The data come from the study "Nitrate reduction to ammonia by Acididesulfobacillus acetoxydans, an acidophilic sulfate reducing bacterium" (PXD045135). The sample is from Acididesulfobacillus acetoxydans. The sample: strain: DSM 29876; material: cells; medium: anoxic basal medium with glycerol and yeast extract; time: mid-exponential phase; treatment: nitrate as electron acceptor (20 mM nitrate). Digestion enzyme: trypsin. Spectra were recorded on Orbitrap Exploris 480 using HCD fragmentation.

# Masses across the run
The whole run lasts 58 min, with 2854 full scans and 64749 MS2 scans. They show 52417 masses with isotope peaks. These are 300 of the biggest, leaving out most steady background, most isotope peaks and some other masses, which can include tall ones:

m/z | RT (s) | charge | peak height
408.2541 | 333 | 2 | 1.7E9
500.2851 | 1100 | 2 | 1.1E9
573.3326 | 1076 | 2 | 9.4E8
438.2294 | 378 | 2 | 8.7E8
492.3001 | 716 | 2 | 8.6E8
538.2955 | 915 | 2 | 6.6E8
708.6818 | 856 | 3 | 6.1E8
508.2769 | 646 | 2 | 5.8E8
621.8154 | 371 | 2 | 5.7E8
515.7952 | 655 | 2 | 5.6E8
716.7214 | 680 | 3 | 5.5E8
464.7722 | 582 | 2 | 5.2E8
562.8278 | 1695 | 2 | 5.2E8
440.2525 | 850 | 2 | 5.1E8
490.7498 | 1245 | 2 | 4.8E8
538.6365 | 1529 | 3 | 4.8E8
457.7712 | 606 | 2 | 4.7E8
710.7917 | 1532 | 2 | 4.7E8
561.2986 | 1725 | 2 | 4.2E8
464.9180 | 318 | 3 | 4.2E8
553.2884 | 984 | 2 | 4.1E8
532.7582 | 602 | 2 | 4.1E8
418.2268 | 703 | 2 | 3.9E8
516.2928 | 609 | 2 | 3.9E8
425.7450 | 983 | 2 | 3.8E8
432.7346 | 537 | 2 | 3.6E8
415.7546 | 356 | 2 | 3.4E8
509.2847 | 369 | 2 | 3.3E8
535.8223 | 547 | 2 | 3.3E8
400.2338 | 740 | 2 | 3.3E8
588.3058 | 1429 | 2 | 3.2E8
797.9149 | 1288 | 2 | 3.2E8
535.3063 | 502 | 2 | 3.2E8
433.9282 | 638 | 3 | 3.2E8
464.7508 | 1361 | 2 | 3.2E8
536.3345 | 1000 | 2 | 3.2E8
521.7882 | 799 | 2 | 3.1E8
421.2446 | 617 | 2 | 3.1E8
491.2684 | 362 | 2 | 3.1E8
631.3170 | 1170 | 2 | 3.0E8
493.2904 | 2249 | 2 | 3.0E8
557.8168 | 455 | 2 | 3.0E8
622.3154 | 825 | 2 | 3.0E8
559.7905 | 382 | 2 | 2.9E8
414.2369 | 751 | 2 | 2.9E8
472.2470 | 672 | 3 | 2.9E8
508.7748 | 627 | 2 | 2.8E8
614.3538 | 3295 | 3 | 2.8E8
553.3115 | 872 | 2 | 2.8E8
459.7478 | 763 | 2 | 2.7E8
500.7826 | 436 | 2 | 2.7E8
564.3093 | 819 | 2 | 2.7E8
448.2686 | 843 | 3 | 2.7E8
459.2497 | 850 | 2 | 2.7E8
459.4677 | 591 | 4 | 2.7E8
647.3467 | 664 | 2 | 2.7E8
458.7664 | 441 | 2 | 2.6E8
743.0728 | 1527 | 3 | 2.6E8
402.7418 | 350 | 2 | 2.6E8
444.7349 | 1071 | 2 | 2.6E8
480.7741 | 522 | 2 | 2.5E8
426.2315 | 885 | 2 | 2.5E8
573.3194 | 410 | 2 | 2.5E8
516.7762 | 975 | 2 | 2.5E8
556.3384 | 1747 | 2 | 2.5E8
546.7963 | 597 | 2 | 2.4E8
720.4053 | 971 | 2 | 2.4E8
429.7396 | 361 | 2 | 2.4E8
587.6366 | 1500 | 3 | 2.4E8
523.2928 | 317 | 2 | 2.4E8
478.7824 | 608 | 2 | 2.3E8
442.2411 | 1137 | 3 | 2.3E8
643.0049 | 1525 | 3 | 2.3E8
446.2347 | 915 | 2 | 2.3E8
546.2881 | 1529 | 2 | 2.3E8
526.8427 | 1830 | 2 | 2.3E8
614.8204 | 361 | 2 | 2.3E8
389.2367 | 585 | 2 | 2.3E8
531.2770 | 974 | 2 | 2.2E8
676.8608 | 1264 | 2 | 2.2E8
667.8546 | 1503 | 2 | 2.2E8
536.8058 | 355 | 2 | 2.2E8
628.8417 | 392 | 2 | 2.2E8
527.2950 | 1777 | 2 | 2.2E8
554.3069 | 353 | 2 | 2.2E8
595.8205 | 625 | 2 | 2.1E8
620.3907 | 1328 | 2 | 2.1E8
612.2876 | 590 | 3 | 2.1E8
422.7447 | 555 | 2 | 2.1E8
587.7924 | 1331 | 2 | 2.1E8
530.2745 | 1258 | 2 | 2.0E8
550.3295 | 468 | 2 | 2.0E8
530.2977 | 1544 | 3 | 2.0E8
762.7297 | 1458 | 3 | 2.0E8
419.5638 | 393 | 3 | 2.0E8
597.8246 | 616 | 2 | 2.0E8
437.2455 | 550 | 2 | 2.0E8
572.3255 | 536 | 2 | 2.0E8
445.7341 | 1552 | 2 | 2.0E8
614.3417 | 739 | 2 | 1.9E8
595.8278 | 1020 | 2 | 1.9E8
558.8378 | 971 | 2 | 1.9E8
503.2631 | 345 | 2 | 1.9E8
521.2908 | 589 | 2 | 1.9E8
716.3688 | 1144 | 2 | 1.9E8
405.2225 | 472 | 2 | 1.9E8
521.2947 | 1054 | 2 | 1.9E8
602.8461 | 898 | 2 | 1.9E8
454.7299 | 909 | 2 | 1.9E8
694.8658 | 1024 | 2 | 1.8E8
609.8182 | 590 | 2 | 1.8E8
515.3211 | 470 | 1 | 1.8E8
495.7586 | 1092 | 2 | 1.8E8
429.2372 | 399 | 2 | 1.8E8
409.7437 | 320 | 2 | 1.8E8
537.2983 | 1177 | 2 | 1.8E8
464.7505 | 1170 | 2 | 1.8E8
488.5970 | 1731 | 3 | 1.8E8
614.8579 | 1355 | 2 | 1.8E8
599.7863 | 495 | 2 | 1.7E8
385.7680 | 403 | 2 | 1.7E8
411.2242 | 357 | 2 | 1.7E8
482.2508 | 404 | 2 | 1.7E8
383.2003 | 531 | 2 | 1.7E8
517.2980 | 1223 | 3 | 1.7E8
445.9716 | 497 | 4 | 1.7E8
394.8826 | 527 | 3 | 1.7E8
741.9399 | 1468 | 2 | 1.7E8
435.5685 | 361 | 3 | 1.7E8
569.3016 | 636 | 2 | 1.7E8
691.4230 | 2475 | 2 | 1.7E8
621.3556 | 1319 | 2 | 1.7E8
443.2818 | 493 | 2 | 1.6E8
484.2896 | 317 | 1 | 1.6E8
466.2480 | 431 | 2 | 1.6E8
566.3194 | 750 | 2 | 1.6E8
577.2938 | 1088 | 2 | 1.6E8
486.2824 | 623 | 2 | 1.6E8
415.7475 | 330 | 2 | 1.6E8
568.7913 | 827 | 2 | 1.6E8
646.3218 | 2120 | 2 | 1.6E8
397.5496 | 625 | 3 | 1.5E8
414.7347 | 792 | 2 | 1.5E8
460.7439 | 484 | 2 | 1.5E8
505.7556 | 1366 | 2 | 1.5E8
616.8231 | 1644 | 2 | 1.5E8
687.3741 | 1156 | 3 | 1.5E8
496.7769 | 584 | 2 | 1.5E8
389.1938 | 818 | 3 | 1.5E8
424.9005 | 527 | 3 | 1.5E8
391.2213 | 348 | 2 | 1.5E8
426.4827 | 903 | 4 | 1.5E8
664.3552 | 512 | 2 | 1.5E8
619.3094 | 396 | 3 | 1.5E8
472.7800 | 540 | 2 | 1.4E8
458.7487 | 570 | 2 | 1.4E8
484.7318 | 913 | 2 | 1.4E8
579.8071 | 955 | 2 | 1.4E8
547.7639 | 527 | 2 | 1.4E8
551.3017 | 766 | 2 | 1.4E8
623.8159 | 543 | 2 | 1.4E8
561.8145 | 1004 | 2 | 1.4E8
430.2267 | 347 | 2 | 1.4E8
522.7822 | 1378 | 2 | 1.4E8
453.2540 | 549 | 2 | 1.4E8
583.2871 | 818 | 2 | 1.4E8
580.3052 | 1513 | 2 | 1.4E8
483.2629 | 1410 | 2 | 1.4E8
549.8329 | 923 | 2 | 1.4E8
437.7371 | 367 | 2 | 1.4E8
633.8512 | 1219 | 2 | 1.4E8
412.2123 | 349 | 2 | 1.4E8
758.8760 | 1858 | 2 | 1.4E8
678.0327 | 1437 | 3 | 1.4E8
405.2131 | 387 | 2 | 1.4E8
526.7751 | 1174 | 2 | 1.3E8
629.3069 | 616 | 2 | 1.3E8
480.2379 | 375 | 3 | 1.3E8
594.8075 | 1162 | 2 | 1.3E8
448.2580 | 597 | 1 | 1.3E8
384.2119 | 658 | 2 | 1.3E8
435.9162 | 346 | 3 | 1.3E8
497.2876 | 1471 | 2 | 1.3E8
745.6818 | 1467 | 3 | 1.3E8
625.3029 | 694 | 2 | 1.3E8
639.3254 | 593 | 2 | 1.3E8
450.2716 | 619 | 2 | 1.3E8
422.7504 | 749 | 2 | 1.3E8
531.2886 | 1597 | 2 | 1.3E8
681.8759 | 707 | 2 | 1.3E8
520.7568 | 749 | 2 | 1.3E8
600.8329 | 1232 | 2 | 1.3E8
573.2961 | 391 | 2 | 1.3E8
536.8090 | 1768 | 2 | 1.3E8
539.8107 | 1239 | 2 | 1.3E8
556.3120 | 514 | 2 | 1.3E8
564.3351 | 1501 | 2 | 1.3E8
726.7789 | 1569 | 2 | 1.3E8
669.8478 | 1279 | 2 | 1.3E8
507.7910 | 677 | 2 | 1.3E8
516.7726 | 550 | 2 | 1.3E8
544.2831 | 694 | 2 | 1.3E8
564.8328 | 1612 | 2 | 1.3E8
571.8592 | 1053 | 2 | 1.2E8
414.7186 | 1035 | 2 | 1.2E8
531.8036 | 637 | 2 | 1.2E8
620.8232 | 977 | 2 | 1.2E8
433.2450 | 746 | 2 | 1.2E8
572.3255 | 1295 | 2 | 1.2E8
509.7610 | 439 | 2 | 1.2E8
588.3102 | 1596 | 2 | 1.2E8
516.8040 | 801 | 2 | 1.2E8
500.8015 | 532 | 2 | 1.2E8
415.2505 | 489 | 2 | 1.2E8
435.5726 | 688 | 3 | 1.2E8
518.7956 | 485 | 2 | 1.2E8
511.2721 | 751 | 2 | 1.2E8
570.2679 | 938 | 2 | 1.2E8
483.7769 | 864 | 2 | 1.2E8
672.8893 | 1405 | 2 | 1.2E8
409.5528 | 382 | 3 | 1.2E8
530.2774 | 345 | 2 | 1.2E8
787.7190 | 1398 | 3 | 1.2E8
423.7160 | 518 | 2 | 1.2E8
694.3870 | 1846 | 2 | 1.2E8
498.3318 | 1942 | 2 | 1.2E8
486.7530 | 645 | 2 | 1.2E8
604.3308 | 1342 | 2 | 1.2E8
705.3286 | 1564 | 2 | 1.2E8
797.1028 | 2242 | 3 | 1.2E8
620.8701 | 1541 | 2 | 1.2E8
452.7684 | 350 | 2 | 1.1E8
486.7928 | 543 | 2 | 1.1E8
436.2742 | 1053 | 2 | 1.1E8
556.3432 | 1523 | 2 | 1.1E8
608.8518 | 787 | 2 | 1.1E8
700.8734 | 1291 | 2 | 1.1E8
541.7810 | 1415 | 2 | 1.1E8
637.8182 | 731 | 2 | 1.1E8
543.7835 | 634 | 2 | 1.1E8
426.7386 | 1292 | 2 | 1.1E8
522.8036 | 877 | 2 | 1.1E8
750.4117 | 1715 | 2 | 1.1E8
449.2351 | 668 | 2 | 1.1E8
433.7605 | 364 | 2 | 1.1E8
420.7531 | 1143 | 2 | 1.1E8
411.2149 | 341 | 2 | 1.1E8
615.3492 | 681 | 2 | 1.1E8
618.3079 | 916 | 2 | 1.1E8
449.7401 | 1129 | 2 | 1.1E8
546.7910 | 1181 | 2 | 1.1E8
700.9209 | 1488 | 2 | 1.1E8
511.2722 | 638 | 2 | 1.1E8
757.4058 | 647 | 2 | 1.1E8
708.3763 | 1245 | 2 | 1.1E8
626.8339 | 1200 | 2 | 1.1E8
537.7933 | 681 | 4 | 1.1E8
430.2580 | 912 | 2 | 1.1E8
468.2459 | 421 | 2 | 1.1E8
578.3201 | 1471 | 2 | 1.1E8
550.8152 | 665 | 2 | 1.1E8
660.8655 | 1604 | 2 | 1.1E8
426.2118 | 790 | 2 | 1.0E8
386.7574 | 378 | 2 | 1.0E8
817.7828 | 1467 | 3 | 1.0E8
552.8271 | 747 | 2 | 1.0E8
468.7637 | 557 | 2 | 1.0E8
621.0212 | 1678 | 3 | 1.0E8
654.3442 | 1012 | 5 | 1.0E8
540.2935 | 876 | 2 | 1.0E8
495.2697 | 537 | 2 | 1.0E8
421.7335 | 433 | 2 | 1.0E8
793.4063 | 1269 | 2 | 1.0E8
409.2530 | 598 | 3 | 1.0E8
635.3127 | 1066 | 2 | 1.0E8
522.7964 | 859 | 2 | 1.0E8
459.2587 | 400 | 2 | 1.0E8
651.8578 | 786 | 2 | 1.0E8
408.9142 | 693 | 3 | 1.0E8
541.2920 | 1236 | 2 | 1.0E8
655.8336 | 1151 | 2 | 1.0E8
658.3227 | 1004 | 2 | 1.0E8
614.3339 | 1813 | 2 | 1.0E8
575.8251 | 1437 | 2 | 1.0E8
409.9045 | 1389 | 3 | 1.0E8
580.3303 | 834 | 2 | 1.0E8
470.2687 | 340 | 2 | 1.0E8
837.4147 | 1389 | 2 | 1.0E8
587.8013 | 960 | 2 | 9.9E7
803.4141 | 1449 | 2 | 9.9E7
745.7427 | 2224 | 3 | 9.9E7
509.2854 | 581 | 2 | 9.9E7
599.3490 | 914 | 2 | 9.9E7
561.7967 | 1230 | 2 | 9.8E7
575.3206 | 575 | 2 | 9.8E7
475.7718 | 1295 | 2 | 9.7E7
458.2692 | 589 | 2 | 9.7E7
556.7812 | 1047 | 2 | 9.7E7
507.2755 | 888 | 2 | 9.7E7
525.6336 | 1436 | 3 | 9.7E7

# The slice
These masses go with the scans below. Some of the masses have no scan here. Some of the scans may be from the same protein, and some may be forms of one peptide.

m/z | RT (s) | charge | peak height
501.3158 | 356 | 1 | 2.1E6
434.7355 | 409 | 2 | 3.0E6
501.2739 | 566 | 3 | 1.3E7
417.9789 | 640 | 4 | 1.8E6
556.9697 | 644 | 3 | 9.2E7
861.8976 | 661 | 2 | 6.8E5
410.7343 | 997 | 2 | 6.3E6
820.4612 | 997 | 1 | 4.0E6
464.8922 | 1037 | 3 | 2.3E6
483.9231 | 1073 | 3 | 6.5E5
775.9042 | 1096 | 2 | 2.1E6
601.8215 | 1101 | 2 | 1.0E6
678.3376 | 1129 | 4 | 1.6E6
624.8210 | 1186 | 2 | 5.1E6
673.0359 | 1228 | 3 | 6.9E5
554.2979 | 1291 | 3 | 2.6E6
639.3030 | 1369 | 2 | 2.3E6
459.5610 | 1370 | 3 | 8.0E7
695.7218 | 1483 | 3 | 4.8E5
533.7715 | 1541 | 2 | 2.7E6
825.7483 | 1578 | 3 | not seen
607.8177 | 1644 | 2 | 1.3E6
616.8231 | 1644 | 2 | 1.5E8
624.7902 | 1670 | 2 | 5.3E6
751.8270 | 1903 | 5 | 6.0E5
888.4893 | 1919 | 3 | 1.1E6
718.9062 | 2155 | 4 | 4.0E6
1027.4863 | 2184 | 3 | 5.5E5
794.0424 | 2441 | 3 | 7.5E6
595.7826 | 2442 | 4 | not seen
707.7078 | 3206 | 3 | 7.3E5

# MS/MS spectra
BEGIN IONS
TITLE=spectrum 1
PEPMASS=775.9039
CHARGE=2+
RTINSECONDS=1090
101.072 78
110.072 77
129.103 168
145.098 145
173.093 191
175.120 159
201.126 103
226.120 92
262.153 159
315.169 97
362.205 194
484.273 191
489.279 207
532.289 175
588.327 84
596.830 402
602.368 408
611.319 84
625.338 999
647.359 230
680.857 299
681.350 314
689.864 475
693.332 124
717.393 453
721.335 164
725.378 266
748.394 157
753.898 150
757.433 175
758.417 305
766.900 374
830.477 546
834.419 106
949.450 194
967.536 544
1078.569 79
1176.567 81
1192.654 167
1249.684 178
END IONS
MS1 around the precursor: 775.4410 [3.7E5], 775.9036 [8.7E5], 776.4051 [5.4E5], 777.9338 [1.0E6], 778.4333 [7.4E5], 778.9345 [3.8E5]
Best hit: TAEGPQHLDINISR
Conf.: 99%
From: Chaperone protein DnaK (dnaK, A0A8S0WDN3)
Peak annotations: imm(Q) = 101.072, imm(H) = 110.072, a2 = 145.098, b2 = 173.093, y1 = 175.120, int(IS) = 201.126, int(PQ) = 226.120, y2 = 262.153, int(NIS) = 315.169, y8²⁺ = 484.273, y4 = 489.279, y10-NH3²⁺ = 588.327, y10²⁺ = 596.830, y5 = 602.368, y11²⁺ = 625.338, y12-H2O²⁺ = 680.857, y12-NH3²⁺ = 681.350, y12²⁺ = 689.864, a7 = 693.332, y6 = 717.393, b7 = 721.335, y13²⁺ = 725.378, parent-H2O²⁺ = 766.900, y7 = 830.477, b8 = 834.419, b9 = 949.450, y8 = 967.536, y9-NH3 = 1078.569, b11 = 1176.567, y10 = 1192.654, y11 = 1249.684

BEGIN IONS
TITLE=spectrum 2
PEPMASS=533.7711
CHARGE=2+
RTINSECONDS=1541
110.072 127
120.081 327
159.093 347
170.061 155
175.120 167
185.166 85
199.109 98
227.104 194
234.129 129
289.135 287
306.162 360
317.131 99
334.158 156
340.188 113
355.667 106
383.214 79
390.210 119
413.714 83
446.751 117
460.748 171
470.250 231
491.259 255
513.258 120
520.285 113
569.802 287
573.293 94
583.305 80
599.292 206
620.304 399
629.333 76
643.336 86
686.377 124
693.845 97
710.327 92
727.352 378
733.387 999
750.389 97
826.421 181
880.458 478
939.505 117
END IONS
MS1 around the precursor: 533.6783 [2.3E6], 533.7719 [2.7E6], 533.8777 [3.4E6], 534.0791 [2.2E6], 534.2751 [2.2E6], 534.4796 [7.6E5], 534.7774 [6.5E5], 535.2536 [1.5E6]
Best hit: WFLETSQR
Conf.: 99%
From: WYL domain (DEACI_0891, A0A8S0W6Y5)
Peak annotations: imm(F) = 120.081, imm(W) = 159.093, y1 = 175.120, a2 = 306.162, b2 = 334.158, y3 = 390.210, y4 = 491.259, y5 = 620.304, y6 = 733.387, y7 = 880.458
Likely co-fragmented peptide: IGAGHLHPHFAFVDPELVQESHAR (5+), giving y4 = 470.250, y5 = 599.292, b7 = 686.377, y6 = 727.352, y7 = 826.421, y8 = 939.505

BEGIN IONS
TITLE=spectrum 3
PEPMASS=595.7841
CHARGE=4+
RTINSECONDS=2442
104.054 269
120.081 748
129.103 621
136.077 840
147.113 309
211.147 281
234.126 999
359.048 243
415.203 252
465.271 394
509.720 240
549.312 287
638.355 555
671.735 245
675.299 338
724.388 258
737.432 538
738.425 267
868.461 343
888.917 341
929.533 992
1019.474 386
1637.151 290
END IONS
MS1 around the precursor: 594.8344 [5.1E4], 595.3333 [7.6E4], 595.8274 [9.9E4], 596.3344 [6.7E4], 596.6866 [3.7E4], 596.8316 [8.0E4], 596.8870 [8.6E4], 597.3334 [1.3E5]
Best hit: LGGDDFDQRVMDYMVSEFKK
Conf.: 90%
From: Chaperone protein DnaK (dnaK, A0A8S0WDN3)
Peak annotations: imm(M) = 104.054, imm(F) = 120.081, y1-H2O = 129.103, imm(Y) = 136.077, y1 = 147.113, y5 = 638.355, b12²⁺ = 675.299, y6 = 737.432, y7 = 868.461, y16²⁺ = 1019.474

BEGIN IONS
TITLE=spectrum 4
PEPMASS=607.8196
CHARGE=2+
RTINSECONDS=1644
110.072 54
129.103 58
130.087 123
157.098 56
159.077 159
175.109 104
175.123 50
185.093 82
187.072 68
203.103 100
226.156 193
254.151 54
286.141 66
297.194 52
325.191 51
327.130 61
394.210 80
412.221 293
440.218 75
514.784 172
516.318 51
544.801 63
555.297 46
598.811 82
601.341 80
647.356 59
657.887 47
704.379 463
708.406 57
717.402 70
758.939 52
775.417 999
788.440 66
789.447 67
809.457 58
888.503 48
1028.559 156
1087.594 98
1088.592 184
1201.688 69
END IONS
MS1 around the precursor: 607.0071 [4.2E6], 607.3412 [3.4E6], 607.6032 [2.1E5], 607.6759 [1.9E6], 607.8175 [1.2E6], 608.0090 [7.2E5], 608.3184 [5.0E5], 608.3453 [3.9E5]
Best hit: DAGT[Dehydrated]IAGMEVLR
Conf.: 85%
Other possibilities: none of these, probability 15%
From: Chaperone protein DnaK (dnaK, A0A8S0WDN3)
Peak annotations: a2 = 159.077, b2 = 187.072, int(GT[Dehydrated]I) = 254.151, int(AGT[Dehydrated]I) = 325.191, b4 = 327.130, a5 = 412.221, b5 = 440.218, y10²⁺ = 514.784, y4 = 516.318, parent-H2O²⁺ = 598.811, y5 = 647.356, y6 = 704.379, y7 = 775.417, y8 = 888.503, y10 = 1028.559

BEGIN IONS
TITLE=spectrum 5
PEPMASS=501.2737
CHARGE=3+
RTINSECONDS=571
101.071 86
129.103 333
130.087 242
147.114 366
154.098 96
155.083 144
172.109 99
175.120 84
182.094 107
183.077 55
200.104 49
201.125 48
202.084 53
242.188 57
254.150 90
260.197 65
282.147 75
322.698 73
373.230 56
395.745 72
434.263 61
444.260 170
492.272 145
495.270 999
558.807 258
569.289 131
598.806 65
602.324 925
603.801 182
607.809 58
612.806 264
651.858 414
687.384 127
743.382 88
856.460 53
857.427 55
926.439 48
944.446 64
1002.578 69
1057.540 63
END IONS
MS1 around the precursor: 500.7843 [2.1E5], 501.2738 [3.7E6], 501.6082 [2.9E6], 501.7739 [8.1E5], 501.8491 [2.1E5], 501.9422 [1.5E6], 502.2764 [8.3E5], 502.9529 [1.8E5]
Best hit: QAVSNPDRTVSSIK
Conf.: 99%
From: Chaperone protein DnaK (dnaK, A0A8S0WDN3)
Peak annotations: a1 = 101.071, y1-H2O = 129.103, y1-NH3 = 130.087, y1 = 147.114, a2 = 172.109, b2-H2O = 182.094, b2-NH3 = 183.077, b2 = 200.104, int(TV) = 201.125, int(SN) = 202.084, y2-H2O = 242.188, y2 = 260.197, b3-NH3 = 282.147, y7²⁺ = 395.745, y4 = 434.263, int(RTVS) = 444.260, parent-H2O³⁺ = 495.270, y10²⁺ = 558.807, b11-H2O²⁺ = 569.289, y11²⁺ = 602.324, b12-H2O²⁺ = 612.806, y12²⁺ = 651.858

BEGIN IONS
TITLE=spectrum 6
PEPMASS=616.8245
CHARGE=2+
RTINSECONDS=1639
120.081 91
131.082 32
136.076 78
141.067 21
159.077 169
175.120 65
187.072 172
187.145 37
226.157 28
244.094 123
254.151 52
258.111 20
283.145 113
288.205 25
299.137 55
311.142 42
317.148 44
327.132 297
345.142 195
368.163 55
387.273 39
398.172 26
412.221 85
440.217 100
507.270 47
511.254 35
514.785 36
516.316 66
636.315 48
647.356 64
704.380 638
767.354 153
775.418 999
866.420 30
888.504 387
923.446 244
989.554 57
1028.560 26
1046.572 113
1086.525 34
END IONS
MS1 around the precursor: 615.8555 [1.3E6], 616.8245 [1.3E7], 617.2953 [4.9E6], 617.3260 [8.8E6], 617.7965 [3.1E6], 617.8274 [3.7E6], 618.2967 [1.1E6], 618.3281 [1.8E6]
Against scan 4, this peptide measures about 18.01 Da heavier. Recurring here: that scan's b2, y4, y5, y6, y7 and y8. Moved by the same mass: that scan's b4 to 345.142, y10 to 1046.572.
Best hit: DAGTIAGMEVLR
Conf.: 99%
From: Chaperone protein DnaK (dnaK, A0A8S0WDN3)
Peak annotations: a2 = 159.077, y1 = 175.120, b2 = 187.072, b3 = 244.094, y2 = 288.205, a4 = 317.148, b4-H2O = 327.132, b4 = 345.142, y3 = 387.273, b5-H2O = 440.217, b6-H2O = 511.254, y10-H2O²⁺ = 514.785, y4 = 516.316, y5 = 647.356, y6 = 704.380, y7 = 775.418, y8 = 888.504, y9 = 989.554, y10-H2O = 1028.560, y10 = 1046.572
Likely co-fragmented peptide: FYGVMEGQFR (2+), giving b2 = 311.142, b3 = 368.163, y4 = 507.270, y5 = 636.315, y6 = 767.354, y7 = 866.420, y8 = 923.446

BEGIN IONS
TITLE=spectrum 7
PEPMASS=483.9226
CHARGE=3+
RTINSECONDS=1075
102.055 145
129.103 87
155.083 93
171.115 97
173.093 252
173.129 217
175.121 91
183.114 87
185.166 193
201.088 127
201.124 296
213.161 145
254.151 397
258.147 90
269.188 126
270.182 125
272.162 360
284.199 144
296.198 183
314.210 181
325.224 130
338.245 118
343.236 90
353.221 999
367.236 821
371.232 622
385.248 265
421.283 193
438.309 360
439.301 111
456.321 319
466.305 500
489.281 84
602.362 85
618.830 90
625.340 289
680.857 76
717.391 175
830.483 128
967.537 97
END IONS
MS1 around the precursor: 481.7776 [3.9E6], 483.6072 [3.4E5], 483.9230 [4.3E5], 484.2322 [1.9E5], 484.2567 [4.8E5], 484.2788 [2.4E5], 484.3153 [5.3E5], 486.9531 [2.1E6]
Relative to scan 1, this peptide measures about 101.05 Da lighter. The peaks in common include that scan's y1, y4, y5, y6, y7, y8 and y11²⁺.
Best hit: AEGPQHLDINISR
Conf.: 99%
From: Chaperone protein DnaK (dnaK, A0A8S0WDN3)
Peak annotations: imm(E) = 102.055, a2 = 173.093, y1 = 175.121, b2 = 201.088, y4 = 489.281, y5 = 602.362, y11²⁺ = 625.340, y12-H2O²⁺ = 680.857, y6 = 717.391, y7 = 830.483, y8 = 967.537

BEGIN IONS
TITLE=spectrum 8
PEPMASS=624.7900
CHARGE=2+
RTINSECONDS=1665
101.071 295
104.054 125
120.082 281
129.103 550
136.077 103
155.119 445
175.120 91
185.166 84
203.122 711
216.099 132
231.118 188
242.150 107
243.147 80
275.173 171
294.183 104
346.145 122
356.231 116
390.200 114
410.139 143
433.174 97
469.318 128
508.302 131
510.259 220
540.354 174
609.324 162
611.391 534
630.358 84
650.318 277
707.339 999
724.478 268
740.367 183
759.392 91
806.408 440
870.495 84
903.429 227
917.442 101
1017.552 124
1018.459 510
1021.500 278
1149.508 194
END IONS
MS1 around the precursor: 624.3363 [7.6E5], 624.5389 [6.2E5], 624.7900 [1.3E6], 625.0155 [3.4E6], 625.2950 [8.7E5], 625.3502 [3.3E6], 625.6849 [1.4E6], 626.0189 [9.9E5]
Best hit: VMDYMVSEFK
Conf.: 99%
From: Chaperone protein DnaK (dnaK, A0A8S0WDN3)
Peak annotations: imm(M) = 104.054, imm(F) = 120.082, y1-H2O = 129.103, imm(Y) = 136.077, a2 = 203.122, b2 = 231.118, y2 = 294.183, b3 = 346.145, int(MDY) = 410.139, y4 = 510.259, y5 = 609.324, y6 = 740.367, y7 = 903.429, y8 = 1018.459, y9 = 1149.508
Likely co-fragmented peptide: NKLLAALQSQVGPYDAGK (3+), giving b2 = 243.147, y3 = 275.173, b3 = 356.231, y4 = 390.200, b4 = 469.318, b5 = 540.354, b6 = 611.391, y6 = 650.318, y7 = 707.339, b7 = 724.478, y8 = 806.408, y10 = 1021.500

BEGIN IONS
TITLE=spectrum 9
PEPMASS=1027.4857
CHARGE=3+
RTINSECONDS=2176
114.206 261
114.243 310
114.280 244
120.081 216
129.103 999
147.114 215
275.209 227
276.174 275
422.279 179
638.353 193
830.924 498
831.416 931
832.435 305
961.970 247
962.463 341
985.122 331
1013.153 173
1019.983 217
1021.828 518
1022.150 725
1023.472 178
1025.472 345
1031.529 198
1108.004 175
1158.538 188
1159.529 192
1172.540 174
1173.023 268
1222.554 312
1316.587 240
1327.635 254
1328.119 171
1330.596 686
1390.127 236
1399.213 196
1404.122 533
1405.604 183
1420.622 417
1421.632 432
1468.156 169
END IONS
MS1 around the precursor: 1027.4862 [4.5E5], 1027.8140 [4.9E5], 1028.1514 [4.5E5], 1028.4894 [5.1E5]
Compared with scan 3, this peptide measures about 700.33 Da heavier. The peaks in common include that scan's y1 and y5. Moved by the same mass, divided by the ion's charge: that scan's b12²⁺ to 1025.472 (b19²⁺ here).
Best hit: ATSGNNRLGGDDFDQRVMDYMVSEFKK
Conf.: 90%
From: Chaperone protein DnaK (dnaK, A0A8S0WDN3)
Peak annotations: imm(F) = 120.081, y1-H2O = 129.103, y1 = 147.114, y2 = 275.209, y3 = 422.279, y5 = 638.353, y13²⁺ = 830.924, y15²⁺ = 961.970, b19²⁺ = 1025.472, y8 = 1031.529, b12 = 1158.538, b14 = 1420.622, b14+i = 1421.632

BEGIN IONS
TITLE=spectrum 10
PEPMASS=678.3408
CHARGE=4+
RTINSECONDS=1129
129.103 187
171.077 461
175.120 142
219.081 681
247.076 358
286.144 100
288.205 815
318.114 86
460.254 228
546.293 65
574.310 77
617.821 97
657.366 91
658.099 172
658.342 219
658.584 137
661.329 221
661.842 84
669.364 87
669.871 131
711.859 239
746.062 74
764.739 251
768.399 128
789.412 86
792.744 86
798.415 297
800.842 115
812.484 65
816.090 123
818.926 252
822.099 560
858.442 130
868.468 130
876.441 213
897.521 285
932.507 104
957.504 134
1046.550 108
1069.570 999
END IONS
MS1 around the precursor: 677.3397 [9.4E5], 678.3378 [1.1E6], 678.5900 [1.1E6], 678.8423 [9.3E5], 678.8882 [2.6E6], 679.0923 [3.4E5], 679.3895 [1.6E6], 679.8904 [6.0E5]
Best hit: DMATGNEQKVTITSSTGLSKDEIER
Conf.: 99%
From: Chaperone protein DnaK (dnaK, A0A8S0WDN3)
Peak annotations: y1 = 175.120, a2 = 219.081, b2 = 247.076, b3 = 318.114, y4 = 546.293, y10²⁺ = 574.310, y11²⁺ = 617.821, y12²⁺ = 661.329, y13²⁺ = 711.859, y21³⁺ = 764.739, y14²⁺ = 768.399, y6 = 789.412, y22³⁺ = 798.415, y15²⁺ = 818.926, y23³⁺ = 822.099, y7-H2O = 858.442, y16²⁺ = 868.468, y7 = 876.441, y17²⁺ = 932.507, y9 = 1046.550

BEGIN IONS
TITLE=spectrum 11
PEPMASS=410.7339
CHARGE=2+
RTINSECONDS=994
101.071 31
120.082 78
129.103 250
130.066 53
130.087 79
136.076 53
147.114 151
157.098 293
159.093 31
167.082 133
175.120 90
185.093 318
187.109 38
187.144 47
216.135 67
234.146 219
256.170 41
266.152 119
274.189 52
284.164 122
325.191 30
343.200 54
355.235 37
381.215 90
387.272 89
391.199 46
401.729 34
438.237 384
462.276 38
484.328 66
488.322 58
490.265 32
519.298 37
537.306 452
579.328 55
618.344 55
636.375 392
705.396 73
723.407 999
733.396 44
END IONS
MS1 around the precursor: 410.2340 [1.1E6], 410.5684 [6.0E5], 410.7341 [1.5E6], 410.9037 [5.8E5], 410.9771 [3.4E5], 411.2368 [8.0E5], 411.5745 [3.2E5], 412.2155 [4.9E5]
Best hit: PSVVGFSK
Conf.: 99%
From: Chaperone protein DnaK (dnaK, A0A8S0WDN3)
Peak annotations: imm(F) = 120.082, y1-H2O = 129.103, y1-NH3 = 130.087, y1 = 147.114, a2 = 157.098, b2-H2O = 167.082, b2 = 185.093, int(SV) = 187.109, y2-H2O = 216.135, y2 = 234.146, a3 = 256.170, b3-H2O = 266.152, b3 = 284.164, int(SVVG) = 343.200, y3 = 381.215, int(VGFS) = 391.199, parent-H2O²⁺ = 401.729, y4 = 438.237, y5-H2O = 519.298, y5 = 537.306, y6 = 636.375, y7-H2O = 705.396, y7 = 723.407

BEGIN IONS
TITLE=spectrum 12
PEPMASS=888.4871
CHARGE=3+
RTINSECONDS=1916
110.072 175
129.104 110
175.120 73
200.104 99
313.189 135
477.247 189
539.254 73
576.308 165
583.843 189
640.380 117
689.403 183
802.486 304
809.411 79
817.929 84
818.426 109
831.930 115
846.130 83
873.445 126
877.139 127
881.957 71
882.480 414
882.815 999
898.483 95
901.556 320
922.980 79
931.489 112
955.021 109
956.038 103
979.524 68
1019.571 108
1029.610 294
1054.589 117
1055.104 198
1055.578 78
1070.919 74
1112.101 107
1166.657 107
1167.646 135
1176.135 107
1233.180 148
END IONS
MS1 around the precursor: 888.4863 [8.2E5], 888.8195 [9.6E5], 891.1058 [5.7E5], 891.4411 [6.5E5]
Best hit: QALQDAKLSWQDIHQVILVGGSTR
Conf.: 99%
From: Chaperone protein DnaK (dnaK, A0A8S0WDN3)
Peak annotations: imm(H) = 110.072, y1 = 175.120, b2 = 200.104, b3 = 313.189, y5 = 477.247, b5-NH3 = 539.254, y6 = 576.308, y11²⁺ = 583.843, y12²⁺ = 640.380, y7 = 689.403, y8 = 802.486, b14-NH3²⁺ = 809.411, b14²⁺ = 817.929, b14²⁺+i = 818.426, b15-NH3²⁺ = 873.445, b15²⁺ = 881.957, parent-H2O³⁺ = 882.480, parent-NH3³⁺ = 882.815, y16²⁺ = 898.483, y9 = 901.556, b16-NH3²⁺ = 922.980, b16²⁺ = 931.489, y17²⁺ = 955.021, b17-NH3²⁺ = 979.524, y10 = 1029.610, y19²⁺ = 1054.589, y20²⁺ = 1112.101, y11 = 1166.657, y21²⁺ = 1176.135

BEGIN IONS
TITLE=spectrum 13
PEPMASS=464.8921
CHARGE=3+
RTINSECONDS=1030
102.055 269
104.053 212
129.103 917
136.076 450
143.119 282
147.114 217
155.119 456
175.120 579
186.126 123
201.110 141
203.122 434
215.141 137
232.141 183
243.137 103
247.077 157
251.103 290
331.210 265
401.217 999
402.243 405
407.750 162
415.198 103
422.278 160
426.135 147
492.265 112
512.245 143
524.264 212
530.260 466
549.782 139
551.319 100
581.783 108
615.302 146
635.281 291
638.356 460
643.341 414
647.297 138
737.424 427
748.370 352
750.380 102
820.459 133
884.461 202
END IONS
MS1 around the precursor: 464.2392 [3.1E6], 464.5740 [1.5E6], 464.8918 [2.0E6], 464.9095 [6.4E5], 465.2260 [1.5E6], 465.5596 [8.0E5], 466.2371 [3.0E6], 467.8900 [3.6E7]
Compared with scan 3, this peptide measures about 987.45 Da lighter. Shared peaks include that scan's y1, y5 and y6.
Best hit: VMDYM[Oxidation]VSEFKK
Conf.: 99%
From: Chaperone protein DnaK (dnaK, A0A8S0WDN3)
Peak annotations: imm(E) = 102.055, imm(M) = 104.053, y1-H2O = 129.103, imm(Y) = 136.076, y1 = 147.114, a2 = 203.122, y3 = 422.278, int(DYM[Oxidation]) = 426.135, y8-CH4SO²⁺ = 492.265, y8²⁺ = 524.264, y9-CH4SO²⁺ = 549.782, y4 = 551.319, y9²⁺ = 581.783, y10-CH4SO²⁺ = 615.302, y5 = 638.356, y10²⁺ = 647.297, y6 = 737.424, y7-CH4SO = 820.459, y7 = 884.461
Likely co-fragmented peptide: KNGDYGLLEPER (3+), giving y1 = 175.120, y3 = 401.217, b4 = 415.198, y4 = 530.260, b6 = 635.281, y5 = 643.341, b7 = 748.370

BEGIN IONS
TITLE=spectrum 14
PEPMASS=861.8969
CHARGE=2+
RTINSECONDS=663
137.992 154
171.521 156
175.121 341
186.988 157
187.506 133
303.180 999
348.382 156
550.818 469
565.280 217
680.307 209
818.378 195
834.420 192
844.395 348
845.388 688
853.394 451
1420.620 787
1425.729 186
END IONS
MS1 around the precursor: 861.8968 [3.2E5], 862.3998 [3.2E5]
Best hit: ATSGNNRLGGDDFDQR
Conf.: 90%
From: Chaperone protein DnaK (dnaK, A0A8S0WDN3)
Peak annotations: y1 = 175.121, y2 = 303.180, y4 = 565.280, y5 = 680.307, parent-NH3²⁺ = 853.394, b14 = 1420.620

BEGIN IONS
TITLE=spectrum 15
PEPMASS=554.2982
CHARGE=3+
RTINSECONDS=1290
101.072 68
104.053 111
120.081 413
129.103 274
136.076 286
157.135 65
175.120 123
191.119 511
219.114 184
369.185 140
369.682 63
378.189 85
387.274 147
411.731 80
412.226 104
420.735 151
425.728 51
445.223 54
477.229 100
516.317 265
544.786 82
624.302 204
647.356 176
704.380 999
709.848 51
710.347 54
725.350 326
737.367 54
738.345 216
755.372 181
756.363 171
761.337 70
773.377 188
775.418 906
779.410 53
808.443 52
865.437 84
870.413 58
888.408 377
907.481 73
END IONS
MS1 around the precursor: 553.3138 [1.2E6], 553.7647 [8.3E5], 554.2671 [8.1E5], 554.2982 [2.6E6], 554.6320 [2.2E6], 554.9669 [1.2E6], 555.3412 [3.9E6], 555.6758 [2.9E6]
Compared with scan 6, the neutral mass is about 428.24 Da heavier. The peaks in common include that scan's y1, y3, y4, y5, y6 and y7. Shifted by that mass: that scan's b4 to 773.377 (b8 here).
Best hit: QATKDAGTIAGMEVLR
Conf.: 90%
From: Chaperone protein DnaK (dnaK, A0A8S0WDN3)
Peak annotations: a1 = 101.072, imm(M) = 104.053, y1 = 175.120, b8-H2O²⁺ = 378.189, y3 = 387.274, b4-NH3 = 412.226, y4 = 516.317, y5 = 647.356, y6 = 704.380, b8-H2O = 755.372, b8-NH3 = 756.363, b8 = 773.377, y7 = 775.418

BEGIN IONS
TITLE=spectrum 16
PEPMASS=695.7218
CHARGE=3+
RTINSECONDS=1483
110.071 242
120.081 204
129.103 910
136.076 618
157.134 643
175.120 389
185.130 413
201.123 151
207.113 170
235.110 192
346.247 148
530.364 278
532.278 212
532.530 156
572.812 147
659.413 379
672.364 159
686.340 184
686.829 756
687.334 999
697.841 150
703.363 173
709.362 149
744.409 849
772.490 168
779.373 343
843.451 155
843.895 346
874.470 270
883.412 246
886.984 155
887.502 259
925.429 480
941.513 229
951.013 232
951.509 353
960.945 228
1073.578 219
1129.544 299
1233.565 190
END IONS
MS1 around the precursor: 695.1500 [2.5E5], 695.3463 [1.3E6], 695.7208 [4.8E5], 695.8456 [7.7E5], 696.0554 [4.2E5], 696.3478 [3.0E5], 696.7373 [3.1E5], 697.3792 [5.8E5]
Best hit: ALEELKSVAAGEDLEAIKAK
Conf.: 90%
From: Chaperone protein DnaK (dnaK, A0A8S0WDN3)
Peak annotations: y1-H2O = 129.103, a2 = 157.134, b2 = 185.130, y2-NH3 = 201.123, y3 = 346.247, y5 = 530.364, y11²⁺ = 572.812, y6 = 659.413, y7 = 772.490, y8 = 887.502, b9 = 941.513, y18²⁺ = 951.013, y18²⁺+i = 951.509, y10 = 1073.578

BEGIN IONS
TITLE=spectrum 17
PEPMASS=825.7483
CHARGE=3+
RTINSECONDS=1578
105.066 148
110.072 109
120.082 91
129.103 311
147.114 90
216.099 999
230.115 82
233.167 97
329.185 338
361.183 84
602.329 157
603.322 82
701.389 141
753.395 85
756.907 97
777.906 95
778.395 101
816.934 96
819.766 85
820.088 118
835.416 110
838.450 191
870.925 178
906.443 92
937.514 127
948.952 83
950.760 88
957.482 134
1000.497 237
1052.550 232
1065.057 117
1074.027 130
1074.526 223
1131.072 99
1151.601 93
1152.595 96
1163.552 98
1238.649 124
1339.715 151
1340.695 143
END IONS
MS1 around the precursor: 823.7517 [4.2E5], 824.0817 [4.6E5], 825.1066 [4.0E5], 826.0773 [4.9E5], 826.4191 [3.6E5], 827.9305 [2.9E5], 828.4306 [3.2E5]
Best hit: SQIFSTAADSQTSVDVHVLQGER
Conf.: 99%
From: Chaperone protein DnaK (dnaK, A0A8S0WDN3)
Peak annotations: imm(H) = 110.072, imm(F) = 120.082, b2 = 216.099, int(QT) = 230.115, b3 = 329.185, y3 = 361.183, y5 = 602.329, y6 = 701.389, y14²⁺ = 777.906, y15²⁺ = 835.416, y7 = 838.450, y16²⁺ = 870.925, y17²⁺ = 906.443, y8 = 937.514, y19²⁺ = 1000.497, y9 = 1052.550, y20²⁺ = 1074.027, y20²⁺+i = 1074.526, y10 = 1151.601, y10+i = 1152.595, y11 = 1238.649, y12 = 1339.715

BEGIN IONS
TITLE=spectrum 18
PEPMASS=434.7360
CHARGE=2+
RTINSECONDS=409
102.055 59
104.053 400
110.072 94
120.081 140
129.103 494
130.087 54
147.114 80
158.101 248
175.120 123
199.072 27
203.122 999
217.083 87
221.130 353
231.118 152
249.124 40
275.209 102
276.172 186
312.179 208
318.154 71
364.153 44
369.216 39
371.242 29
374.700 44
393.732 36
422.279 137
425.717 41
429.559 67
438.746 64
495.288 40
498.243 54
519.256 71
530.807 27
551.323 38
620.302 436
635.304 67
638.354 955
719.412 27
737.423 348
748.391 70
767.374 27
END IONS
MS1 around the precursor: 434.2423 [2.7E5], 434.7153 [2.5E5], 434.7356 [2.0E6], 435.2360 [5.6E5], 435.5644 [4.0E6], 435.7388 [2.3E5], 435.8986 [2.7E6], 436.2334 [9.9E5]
Relative to scan 3, the neutral mass is about 1511.65 Da lighter. Shared peaks include that scan's y1, y5 and y6.
Best hit: MVSEFKK
Conf.: 99%
From: Chaperone protein DnaK (dnaK, A0A8S0WDN3)
Peak annotations: imm(E) = 102.055, imm(M) = 104.053, imm(F) = 120.081, y1-H2O = 129.103, y1-NH3 = 130.087, y1 = 147.114, int(SE-H2O) = 199.072, a2 = 203.122, int(SE) = 217.083, b2 = 231.118, y2 = 275.209, int(FK) = 276.172, b3 = 318.154, int(SEF) = 364.153, y6²⁺ = 369.216, y3 = 422.279, y4 = 551.323, y5 = 638.354, y6-H2O = 719.412, y6 = 737.423

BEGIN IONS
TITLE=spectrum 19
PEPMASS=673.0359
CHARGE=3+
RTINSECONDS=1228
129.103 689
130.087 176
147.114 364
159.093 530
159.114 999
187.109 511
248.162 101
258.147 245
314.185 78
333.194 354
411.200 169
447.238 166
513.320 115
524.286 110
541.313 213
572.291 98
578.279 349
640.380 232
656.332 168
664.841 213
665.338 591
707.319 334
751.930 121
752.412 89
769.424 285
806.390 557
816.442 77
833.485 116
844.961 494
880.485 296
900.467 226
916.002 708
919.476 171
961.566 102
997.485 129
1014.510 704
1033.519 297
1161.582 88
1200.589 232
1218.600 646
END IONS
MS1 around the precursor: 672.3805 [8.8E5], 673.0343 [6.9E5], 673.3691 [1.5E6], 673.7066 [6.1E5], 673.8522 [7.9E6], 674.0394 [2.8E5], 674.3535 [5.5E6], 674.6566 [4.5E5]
Best hit: SVAAGEDLEAIKAKSEAVTK
Conf.: 90%
From: Chaperone protein DnaK (dnaK, A0A8S0WDN3)
Peak annotations: y1-H2O = 129.103, y1-NH3 = 130.087, y1 = 147.114, a2 = 159.114, b2 = 187.109, y2 = 248.162, b3 = 258.147, y14²⁺ = 751.930, y8 = 833.485, y16²⁺ = 844.961, y17²⁺ = 880.485, y18²⁺ = 916.002, y9 = 961.566
Likely co-fragmented peptide: KGQNIVEMNWK (2+), giving b3 = 314.185, y2 = 333.194, y3 = 447.238, b5 = 541.313, y4 = 578.279, b6 = 640.380, y5 = 707.319, b7 = 769.424, y6 = 806.390, b8 = 900.467, y7 = 919.476, b9 = 1014.510, y8 = 1033.519, y9 = 1161.582, b10 = 1200.589, y10 = 1218.600

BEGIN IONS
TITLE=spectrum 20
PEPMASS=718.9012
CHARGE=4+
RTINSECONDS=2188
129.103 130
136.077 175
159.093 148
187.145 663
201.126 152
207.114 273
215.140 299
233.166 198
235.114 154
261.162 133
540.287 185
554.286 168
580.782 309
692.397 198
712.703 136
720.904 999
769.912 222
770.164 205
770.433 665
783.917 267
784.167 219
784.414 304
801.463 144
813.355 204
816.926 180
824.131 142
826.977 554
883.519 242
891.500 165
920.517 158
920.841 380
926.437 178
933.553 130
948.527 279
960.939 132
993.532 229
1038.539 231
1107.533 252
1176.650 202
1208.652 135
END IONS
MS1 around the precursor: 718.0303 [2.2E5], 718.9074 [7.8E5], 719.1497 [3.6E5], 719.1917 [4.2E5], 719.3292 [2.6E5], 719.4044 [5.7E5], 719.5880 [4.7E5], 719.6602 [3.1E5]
Best hit: LSWQDIHQVILVGGSTRVPAVQEAIR
Conf.: 90%
From: Chaperone protein DnaK (dnaK, A0A8S0WDN3)
Peak annotations: imm(W) = 159.093, b2 = 201.126, b9²⁺ = 554.286, y13²⁺ = 692.397, y14²⁺ = 720.904, y15²⁺ = 770.433, y16²⁺ = 826.977, y17²⁺ = 883.519, y24³⁺ = 891.500, y25³⁺ = 920.517

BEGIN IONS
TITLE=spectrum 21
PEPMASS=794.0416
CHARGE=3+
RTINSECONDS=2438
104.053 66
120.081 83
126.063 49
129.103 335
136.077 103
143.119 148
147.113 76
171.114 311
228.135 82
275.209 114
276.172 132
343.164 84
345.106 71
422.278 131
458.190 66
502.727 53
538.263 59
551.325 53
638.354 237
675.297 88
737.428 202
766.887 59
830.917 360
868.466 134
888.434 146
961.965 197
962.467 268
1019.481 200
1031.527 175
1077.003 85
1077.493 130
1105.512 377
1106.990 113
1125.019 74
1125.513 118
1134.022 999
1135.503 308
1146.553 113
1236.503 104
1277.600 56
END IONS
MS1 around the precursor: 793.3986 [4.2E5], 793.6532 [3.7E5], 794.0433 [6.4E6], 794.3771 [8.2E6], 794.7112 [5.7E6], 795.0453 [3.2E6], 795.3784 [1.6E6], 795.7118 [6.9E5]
The same neutral mass as scan 3, at another charge and at about the same time. The peaks in common include scan 3's b12²⁺, y1, y5, y6, y7 and y16²⁺.
Best hit: LGGDDFDQRVMDYMVSEFKK
Conf.: 99%
From: Chaperone protein DnaK (dnaK, A0A8S0WDN3)
Peak annotations: imm(M) = 104.053, imm(F) = 120.081, y1-H2O = 129.103, imm(Y) = 136.077, a2 = 143.119, y1 = 147.113, b2 = 171.114, b3 = 228.135, y2 = 275.209, int(FK) = 276.172, b4 = 343.164, int(GGDD) = 345.106, y3 = 422.278, b5 = 458.190, b9²⁺ = 502.727, y4 = 551.325, y5 = 638.354, b12²⁺ = 675.297, y6 = 737.428, y12²⁺ = 766.887, y13²⁺ = 830.917, y7 = 868.466, y14²⁺ = 888.434, y15²⁺ = 961.965, y15²⁺+i = 962.467, y16²⁺ = 1019.481, y8 = 1031.527, y17²⁺ = 1077.003, y18²⁺ = 1105.512, y19-H2O²⁺ = 1125.019, y19-NH3²⁺ = 1125.513, y19²⁺ = 1134.022, y9 = 1146.553, y10 = 1277.600

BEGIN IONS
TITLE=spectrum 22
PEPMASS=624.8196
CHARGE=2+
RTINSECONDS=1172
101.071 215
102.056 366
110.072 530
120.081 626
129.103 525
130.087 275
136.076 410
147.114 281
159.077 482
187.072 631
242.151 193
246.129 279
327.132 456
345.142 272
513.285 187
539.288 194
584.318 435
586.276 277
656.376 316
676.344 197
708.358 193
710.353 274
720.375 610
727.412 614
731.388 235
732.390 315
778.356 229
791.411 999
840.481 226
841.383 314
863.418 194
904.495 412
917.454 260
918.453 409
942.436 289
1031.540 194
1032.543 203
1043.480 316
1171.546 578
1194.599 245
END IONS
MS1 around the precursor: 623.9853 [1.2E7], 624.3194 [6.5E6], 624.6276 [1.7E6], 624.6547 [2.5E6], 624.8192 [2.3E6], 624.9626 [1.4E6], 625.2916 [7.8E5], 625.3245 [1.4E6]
Against scan 6, the neutral mass is about 15.99 Da heavier. Recurring here: scan 6's b2 and b4. Shifted by that mass: that scan's y6 to 720.375, y7 to 791.411, y8 to 904.495.
Best hit: DAGTIAGM[Oxidation]EVLR
Conf.: 90%
From: Chaperone protein DnaK (dnaK, A0A8S0WDN3)
Peak annotations: imm(E) = 102.056, a2 = 159.077, b2 = 187.072, int(IAG) = 242.151, b4-H2O = 327.132, b4 = 345.142, y6-CH4SO = 656.376, y6 = 720.375, y7-CH4SO = 727.412, y7 = 791.411, y8 = 904.495
Likely co-fragmented peptide: VRQEAFEGLYHTYQK (3+), giving y1 = 147.114, y4 = 539.288, b5 = 584.318, y5 = 676.344, b6 = 731.388, b8 = 917.454

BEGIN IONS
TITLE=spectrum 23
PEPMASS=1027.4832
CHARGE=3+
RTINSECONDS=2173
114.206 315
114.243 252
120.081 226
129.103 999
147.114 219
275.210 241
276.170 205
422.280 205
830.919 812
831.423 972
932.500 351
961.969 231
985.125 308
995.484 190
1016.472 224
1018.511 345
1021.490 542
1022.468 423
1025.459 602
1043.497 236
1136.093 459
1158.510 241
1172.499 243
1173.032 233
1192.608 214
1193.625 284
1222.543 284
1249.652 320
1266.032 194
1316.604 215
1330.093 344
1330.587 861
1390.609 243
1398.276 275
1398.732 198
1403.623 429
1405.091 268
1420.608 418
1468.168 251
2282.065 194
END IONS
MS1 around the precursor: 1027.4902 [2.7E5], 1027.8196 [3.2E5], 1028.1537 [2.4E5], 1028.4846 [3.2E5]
The same precursor as scan 9 and at about the same time. Recurring here: scan 9's b14, b19²⁺, y1, y2, y3, y13²⁺ and y15²⁺.
Best hit: ATSGNNRLGGDDFDQRVMDYMVSEFKK
Conf.: 90%
From: Chaperone protein DnaK (dnaK, A0A8S0WDN3)
Peak annotations: imm(F) = 120.081, y1-H2O = 129.103, y1 = 147.114, y2 = 275.210, y4²⁺ = 276.170, y3 = 422.280, y13²⁺ = 830.919, y13²⁺+i = 831.423, y15²⁺ = 961.969, b19-H2O²⁺ = 1016.472, parent-H2O³⁺ = 1021.490, b19²⁺ = 1025.459, b11 = 1043.497, b12 = 1158.510, b21²⁺ = 1172.499, y22-H2O²⁺ = 1316.604, b24²⁺ = 1330.093, b24²⁺+i = 1330.587, b25²⁺ = 1403.623, b14 = 1420.608

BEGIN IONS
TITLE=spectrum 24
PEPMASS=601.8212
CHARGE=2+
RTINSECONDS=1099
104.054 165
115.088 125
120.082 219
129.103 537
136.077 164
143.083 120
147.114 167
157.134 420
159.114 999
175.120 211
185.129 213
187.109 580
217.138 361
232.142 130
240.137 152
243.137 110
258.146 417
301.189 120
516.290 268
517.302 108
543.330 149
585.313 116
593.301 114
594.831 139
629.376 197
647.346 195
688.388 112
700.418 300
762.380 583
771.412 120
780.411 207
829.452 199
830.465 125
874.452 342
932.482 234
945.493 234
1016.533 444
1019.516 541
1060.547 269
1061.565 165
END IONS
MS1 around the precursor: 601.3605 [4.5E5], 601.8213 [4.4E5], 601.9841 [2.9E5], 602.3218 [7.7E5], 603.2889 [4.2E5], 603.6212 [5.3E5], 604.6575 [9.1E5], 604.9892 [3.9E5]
Relative to scan 19, this peptide measures about 814.46 Da lighter. Recurring here: that scan's b2, b3 and y1.
Best hit: SVAAGEDLEAIK
Conf.: 90%
From: Chaperone protein DnaK (dnaK, A0A8S0WDN3)
Peak annotations: y1-H2O = 129.103, y1 = 147.114, a2 = 159.114, b2 = 187.109, b3-H2O = 240.137, b3 = 258.146, parent-NH3²⁺ = 593.301, y6 = 688.388, y8 = 874.452, y9 = 945.493, y10 = 1016.533

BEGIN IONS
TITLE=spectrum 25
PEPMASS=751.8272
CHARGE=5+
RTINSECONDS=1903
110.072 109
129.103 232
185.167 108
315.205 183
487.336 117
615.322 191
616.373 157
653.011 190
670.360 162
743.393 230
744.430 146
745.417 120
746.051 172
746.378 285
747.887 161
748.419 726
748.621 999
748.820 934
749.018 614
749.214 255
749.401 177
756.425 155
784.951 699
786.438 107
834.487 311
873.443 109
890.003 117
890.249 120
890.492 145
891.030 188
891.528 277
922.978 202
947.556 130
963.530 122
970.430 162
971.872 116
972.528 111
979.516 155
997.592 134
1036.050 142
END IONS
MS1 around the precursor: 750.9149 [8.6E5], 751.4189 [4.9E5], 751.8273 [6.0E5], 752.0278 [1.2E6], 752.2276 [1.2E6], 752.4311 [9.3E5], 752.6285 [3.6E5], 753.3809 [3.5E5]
Best hit: QALQDAKLSWQDIHQVILVGGSTRVPAVQEAIRK
Conf.: 90%
From: Chaperone protein DnaK (dnaK, A0A8S0WDN3)
Peak annotations: imm(H) = 110.072, y1-H2O = 129.103, y4 = 487.336, y5 = 616.373, y6 = 744.430, parent-NH3⁵⁺ = 748.419, parent-NH3⁵⁺+i = 748.621, parent-NH3⁵⁺+2i = 748.820, parent-NH3⁵⁺+3i = 749.018, b13²⁺ = 749.401, y14²⁺ = 756.425, y15²⁺ = 784.951, y16²⁺ = 834.487, b15-NH3²⁺ = 873.443, y17²⁺ = 891.030, y17²⁺+i = 891.528, b16-NH3²⁺ = 922.978, y18²⁺ = 947.556, b17-NH3²⁺ = 979.516, b18-NH3²⁺ = 1036.050

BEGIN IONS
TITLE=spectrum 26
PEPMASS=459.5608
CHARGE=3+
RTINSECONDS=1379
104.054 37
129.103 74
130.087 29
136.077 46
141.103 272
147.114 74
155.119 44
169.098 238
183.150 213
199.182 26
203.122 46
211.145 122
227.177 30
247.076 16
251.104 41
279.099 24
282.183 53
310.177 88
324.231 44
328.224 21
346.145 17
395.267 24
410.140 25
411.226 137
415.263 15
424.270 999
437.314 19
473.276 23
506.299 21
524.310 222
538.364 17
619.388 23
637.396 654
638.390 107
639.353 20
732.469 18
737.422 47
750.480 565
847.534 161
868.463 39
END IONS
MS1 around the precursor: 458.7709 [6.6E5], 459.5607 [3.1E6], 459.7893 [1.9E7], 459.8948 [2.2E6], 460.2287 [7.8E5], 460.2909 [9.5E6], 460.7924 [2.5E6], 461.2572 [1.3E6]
Relative to scan 13, the neutral mass is about 15.99 Da lighter. Shared peaks include that scan's y1 and y6. Moved by the same mass: that scan's y7 to 868.463.
Best hit: VMDYMVSEFKK
Conf.: 90%
From: Chaperone protein DnaK (dnaK, A0A8S0WDN3)
Peak annotations: imm(M) = 104.054, y1-H2O = 129.103, y1-NH3 = 130.087, imm(Y) = 136.077, y1 = 147.114, a2 = 203.122, b3 = 346.145, y6 = 737.422, y7 = 868.463
Likely co-fragmented peptide: APILLTYK (2+), giving b2 = 169.098, b3 = 282.183, y2 = 310.177, b4 = 395.267, y3 = 411.226, y4 = 524.310, y5 = 637.396, y6 = 750.480, y7 = 847.534

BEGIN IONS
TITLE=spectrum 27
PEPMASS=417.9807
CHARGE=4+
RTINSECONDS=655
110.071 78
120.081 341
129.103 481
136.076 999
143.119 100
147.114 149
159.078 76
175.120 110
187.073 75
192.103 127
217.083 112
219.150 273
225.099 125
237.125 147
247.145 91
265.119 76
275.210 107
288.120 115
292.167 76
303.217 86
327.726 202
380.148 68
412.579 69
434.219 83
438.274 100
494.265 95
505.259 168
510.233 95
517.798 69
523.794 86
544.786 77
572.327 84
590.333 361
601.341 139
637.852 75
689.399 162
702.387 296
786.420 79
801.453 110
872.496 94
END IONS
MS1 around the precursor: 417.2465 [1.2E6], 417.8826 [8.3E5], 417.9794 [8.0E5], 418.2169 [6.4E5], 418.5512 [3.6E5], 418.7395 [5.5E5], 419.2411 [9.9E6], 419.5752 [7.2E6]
Best hit: SHAVDLAKDKVAMQR
Conf.: 90%
From: Chaperone protein DnaK (dnaK, A0A8S0WDN3)
Peak annotations: imm(H) = 110.071, y1 = 175.120, b2 = 225.099, y3 = 434.219, y4 = 505.259, b5 = 510.233, y9²⁺ = 523.794, y11²⁺ = 637.852
Likely co-fragmented peptide: YTDAVTYYKK (3+), giving y1 = 147.114, b2 = 265.119, y2 = 275.210, b3 = 380.148, y3 = 438.274, y4 = 601.341, y5 = 702.387, y6 = 801.453, y7 = 872.496

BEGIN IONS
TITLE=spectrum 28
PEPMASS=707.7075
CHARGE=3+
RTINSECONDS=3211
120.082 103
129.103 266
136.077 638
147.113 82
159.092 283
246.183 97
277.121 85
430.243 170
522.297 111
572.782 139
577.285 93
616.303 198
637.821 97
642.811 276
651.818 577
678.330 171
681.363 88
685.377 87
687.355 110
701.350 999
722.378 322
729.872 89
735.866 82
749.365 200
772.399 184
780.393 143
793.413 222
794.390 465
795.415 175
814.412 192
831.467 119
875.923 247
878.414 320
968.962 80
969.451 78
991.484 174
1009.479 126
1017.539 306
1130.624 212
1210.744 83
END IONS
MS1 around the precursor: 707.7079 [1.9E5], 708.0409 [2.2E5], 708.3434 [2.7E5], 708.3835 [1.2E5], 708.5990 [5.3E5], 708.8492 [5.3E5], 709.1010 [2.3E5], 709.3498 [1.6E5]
Best hit: AKFEELIADLIEATM[Oxidation]GPTR
Conf.: 90%
From: Chaperone protein DnaK (dnaK, A0A8S0WDN3)
Peak annotations: imm(F) = 120.082, y4 = 430.243, y5 = 577.285, y6 = 678.330, b6-NH3 = 701.350, b13²⁺ = 722.378, y7 = 749.365, y15-H2O²⁺ = 814.412, b7 = 831.467, y8 = 878.414, y9 = 991.484, b9 = 1017.539, b10 = 1130.624

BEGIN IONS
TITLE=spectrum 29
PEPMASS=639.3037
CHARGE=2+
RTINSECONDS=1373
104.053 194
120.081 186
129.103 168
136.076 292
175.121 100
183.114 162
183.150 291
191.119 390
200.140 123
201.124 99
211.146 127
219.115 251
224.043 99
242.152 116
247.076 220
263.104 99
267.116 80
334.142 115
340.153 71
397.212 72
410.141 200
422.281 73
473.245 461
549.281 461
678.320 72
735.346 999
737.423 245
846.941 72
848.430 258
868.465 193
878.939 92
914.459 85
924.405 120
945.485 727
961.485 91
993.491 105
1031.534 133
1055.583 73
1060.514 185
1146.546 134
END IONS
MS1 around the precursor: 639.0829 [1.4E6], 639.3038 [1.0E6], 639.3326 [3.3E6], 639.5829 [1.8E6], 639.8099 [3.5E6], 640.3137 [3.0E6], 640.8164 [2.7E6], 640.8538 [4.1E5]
Compared with scan 26, this peptide measures about 99.07 Da lighter. The two peak together, so the shorter may have broken off the longer in the ion source. Recurring here: that scan's y6 and y7. Moved by the same mass: scan 26's b3 to 247.076 (b2 here).
Best hit: MDYMVSEFKK
Conf.: 99%
From: Chaperone protein DnaK (dnaK, A0A8S0WDN3)
Peak annotations: imm(M) = 104.053, imm(F) = 120.081, y1-H2O = 129.103, imm(Y) = 136.076, b2 = 247.076, b3 = 410.141, y3 = 422.281, y6 = 737.423, y7 = 868.465, y8 = 1031.534, y9 = 1146.546

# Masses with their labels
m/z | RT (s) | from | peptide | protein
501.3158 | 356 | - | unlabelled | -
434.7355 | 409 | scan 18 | MVSEFKK | dnaK
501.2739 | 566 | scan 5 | QAVSNPDRTVSSIK | dnaK
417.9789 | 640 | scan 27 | SHAVDLAKDKVAMQR | dnaK
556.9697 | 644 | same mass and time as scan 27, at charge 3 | SHAVDLAKDKVAMQR | dnaK
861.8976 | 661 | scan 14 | ATSGNNRLGGDDFDQR | dnaK
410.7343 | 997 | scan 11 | PSVVGFSK | dnaK
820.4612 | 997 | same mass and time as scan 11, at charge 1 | PSVVGFSK | dnaK
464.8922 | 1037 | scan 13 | VMDYM[Oxidation]VSEFKK | dnaK
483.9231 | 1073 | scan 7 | AEGPQHLDINISR | dnaK
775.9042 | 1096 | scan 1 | TAEGPQHLDINISR | dnaK
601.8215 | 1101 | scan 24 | SVAAGEDLEAIK | dnaK
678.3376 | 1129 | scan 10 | DMATGNEQKVTITSSTGLSKDEIER | dnaK
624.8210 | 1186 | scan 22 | DAGTIAGM[Oxidation]EVLR | dnaK
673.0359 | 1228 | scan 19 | SVAAGEDLEAIKAKSEAVTK | dnaK
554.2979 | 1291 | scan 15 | QATKDAGTIAGMEVLR | dnaK
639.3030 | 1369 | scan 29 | MDYMVSEFKK | dnaK
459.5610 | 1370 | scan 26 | VMDYMVSEFKK | dnaK
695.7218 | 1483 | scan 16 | ALEELKSVAAGEDLEAIKAK | dnaK
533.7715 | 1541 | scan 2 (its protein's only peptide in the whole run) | WFLETSQR | WYL domain (A0A8S0W6Y5) (rests on one peptide)
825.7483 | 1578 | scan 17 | SQIFSTAADSQTSVDVHVLQGER | dnaK
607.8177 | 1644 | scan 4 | DAGT[Dehydrated]IAGMEVLR | dnaK
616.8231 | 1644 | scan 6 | DAGTIAGMEVLR | dnaK
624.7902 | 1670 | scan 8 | VMDYMVSEFK | dnaK
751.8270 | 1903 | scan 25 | QALQDAKLSWQDIHQVILVGGSTRVPAVQEAIRK | dnaK
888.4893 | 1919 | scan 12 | QALQDAKLSWQDIHQVILVGGSTR | dnaK
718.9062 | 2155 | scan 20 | LSWQDIHQVILVGGSTRVPAVQEAIR | dnaK
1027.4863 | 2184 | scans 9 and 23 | ATSGNNRLGGDDFDQRVMDYMVSEFKK | dnaK
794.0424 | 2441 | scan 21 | LGGDDFDQRVMDYMVSEFKK | dnaK
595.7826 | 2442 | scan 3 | LGGDDFDQRVMDYMVSEFKK | dnaK
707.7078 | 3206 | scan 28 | AKFEELIADLIEATM[Oxidation]GPTR | dnaK

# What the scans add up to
- Scans 1, 3, 4, 5, 6, 7, 8, 9, 10, 11, 12, 13, 14, 15, 16, 17, 18, 19, 20, 21, 22, 23, 24, 25, 26, 27, 28 and 29: 23 peptides of Chaperone protein DnaK (dnaK, A0A8S0WDN3). These scans cover residues 37-44, 57-70, 128-143, 191-232, 260-326, 394-416, 461-485 and 539-564 of its 615 residues.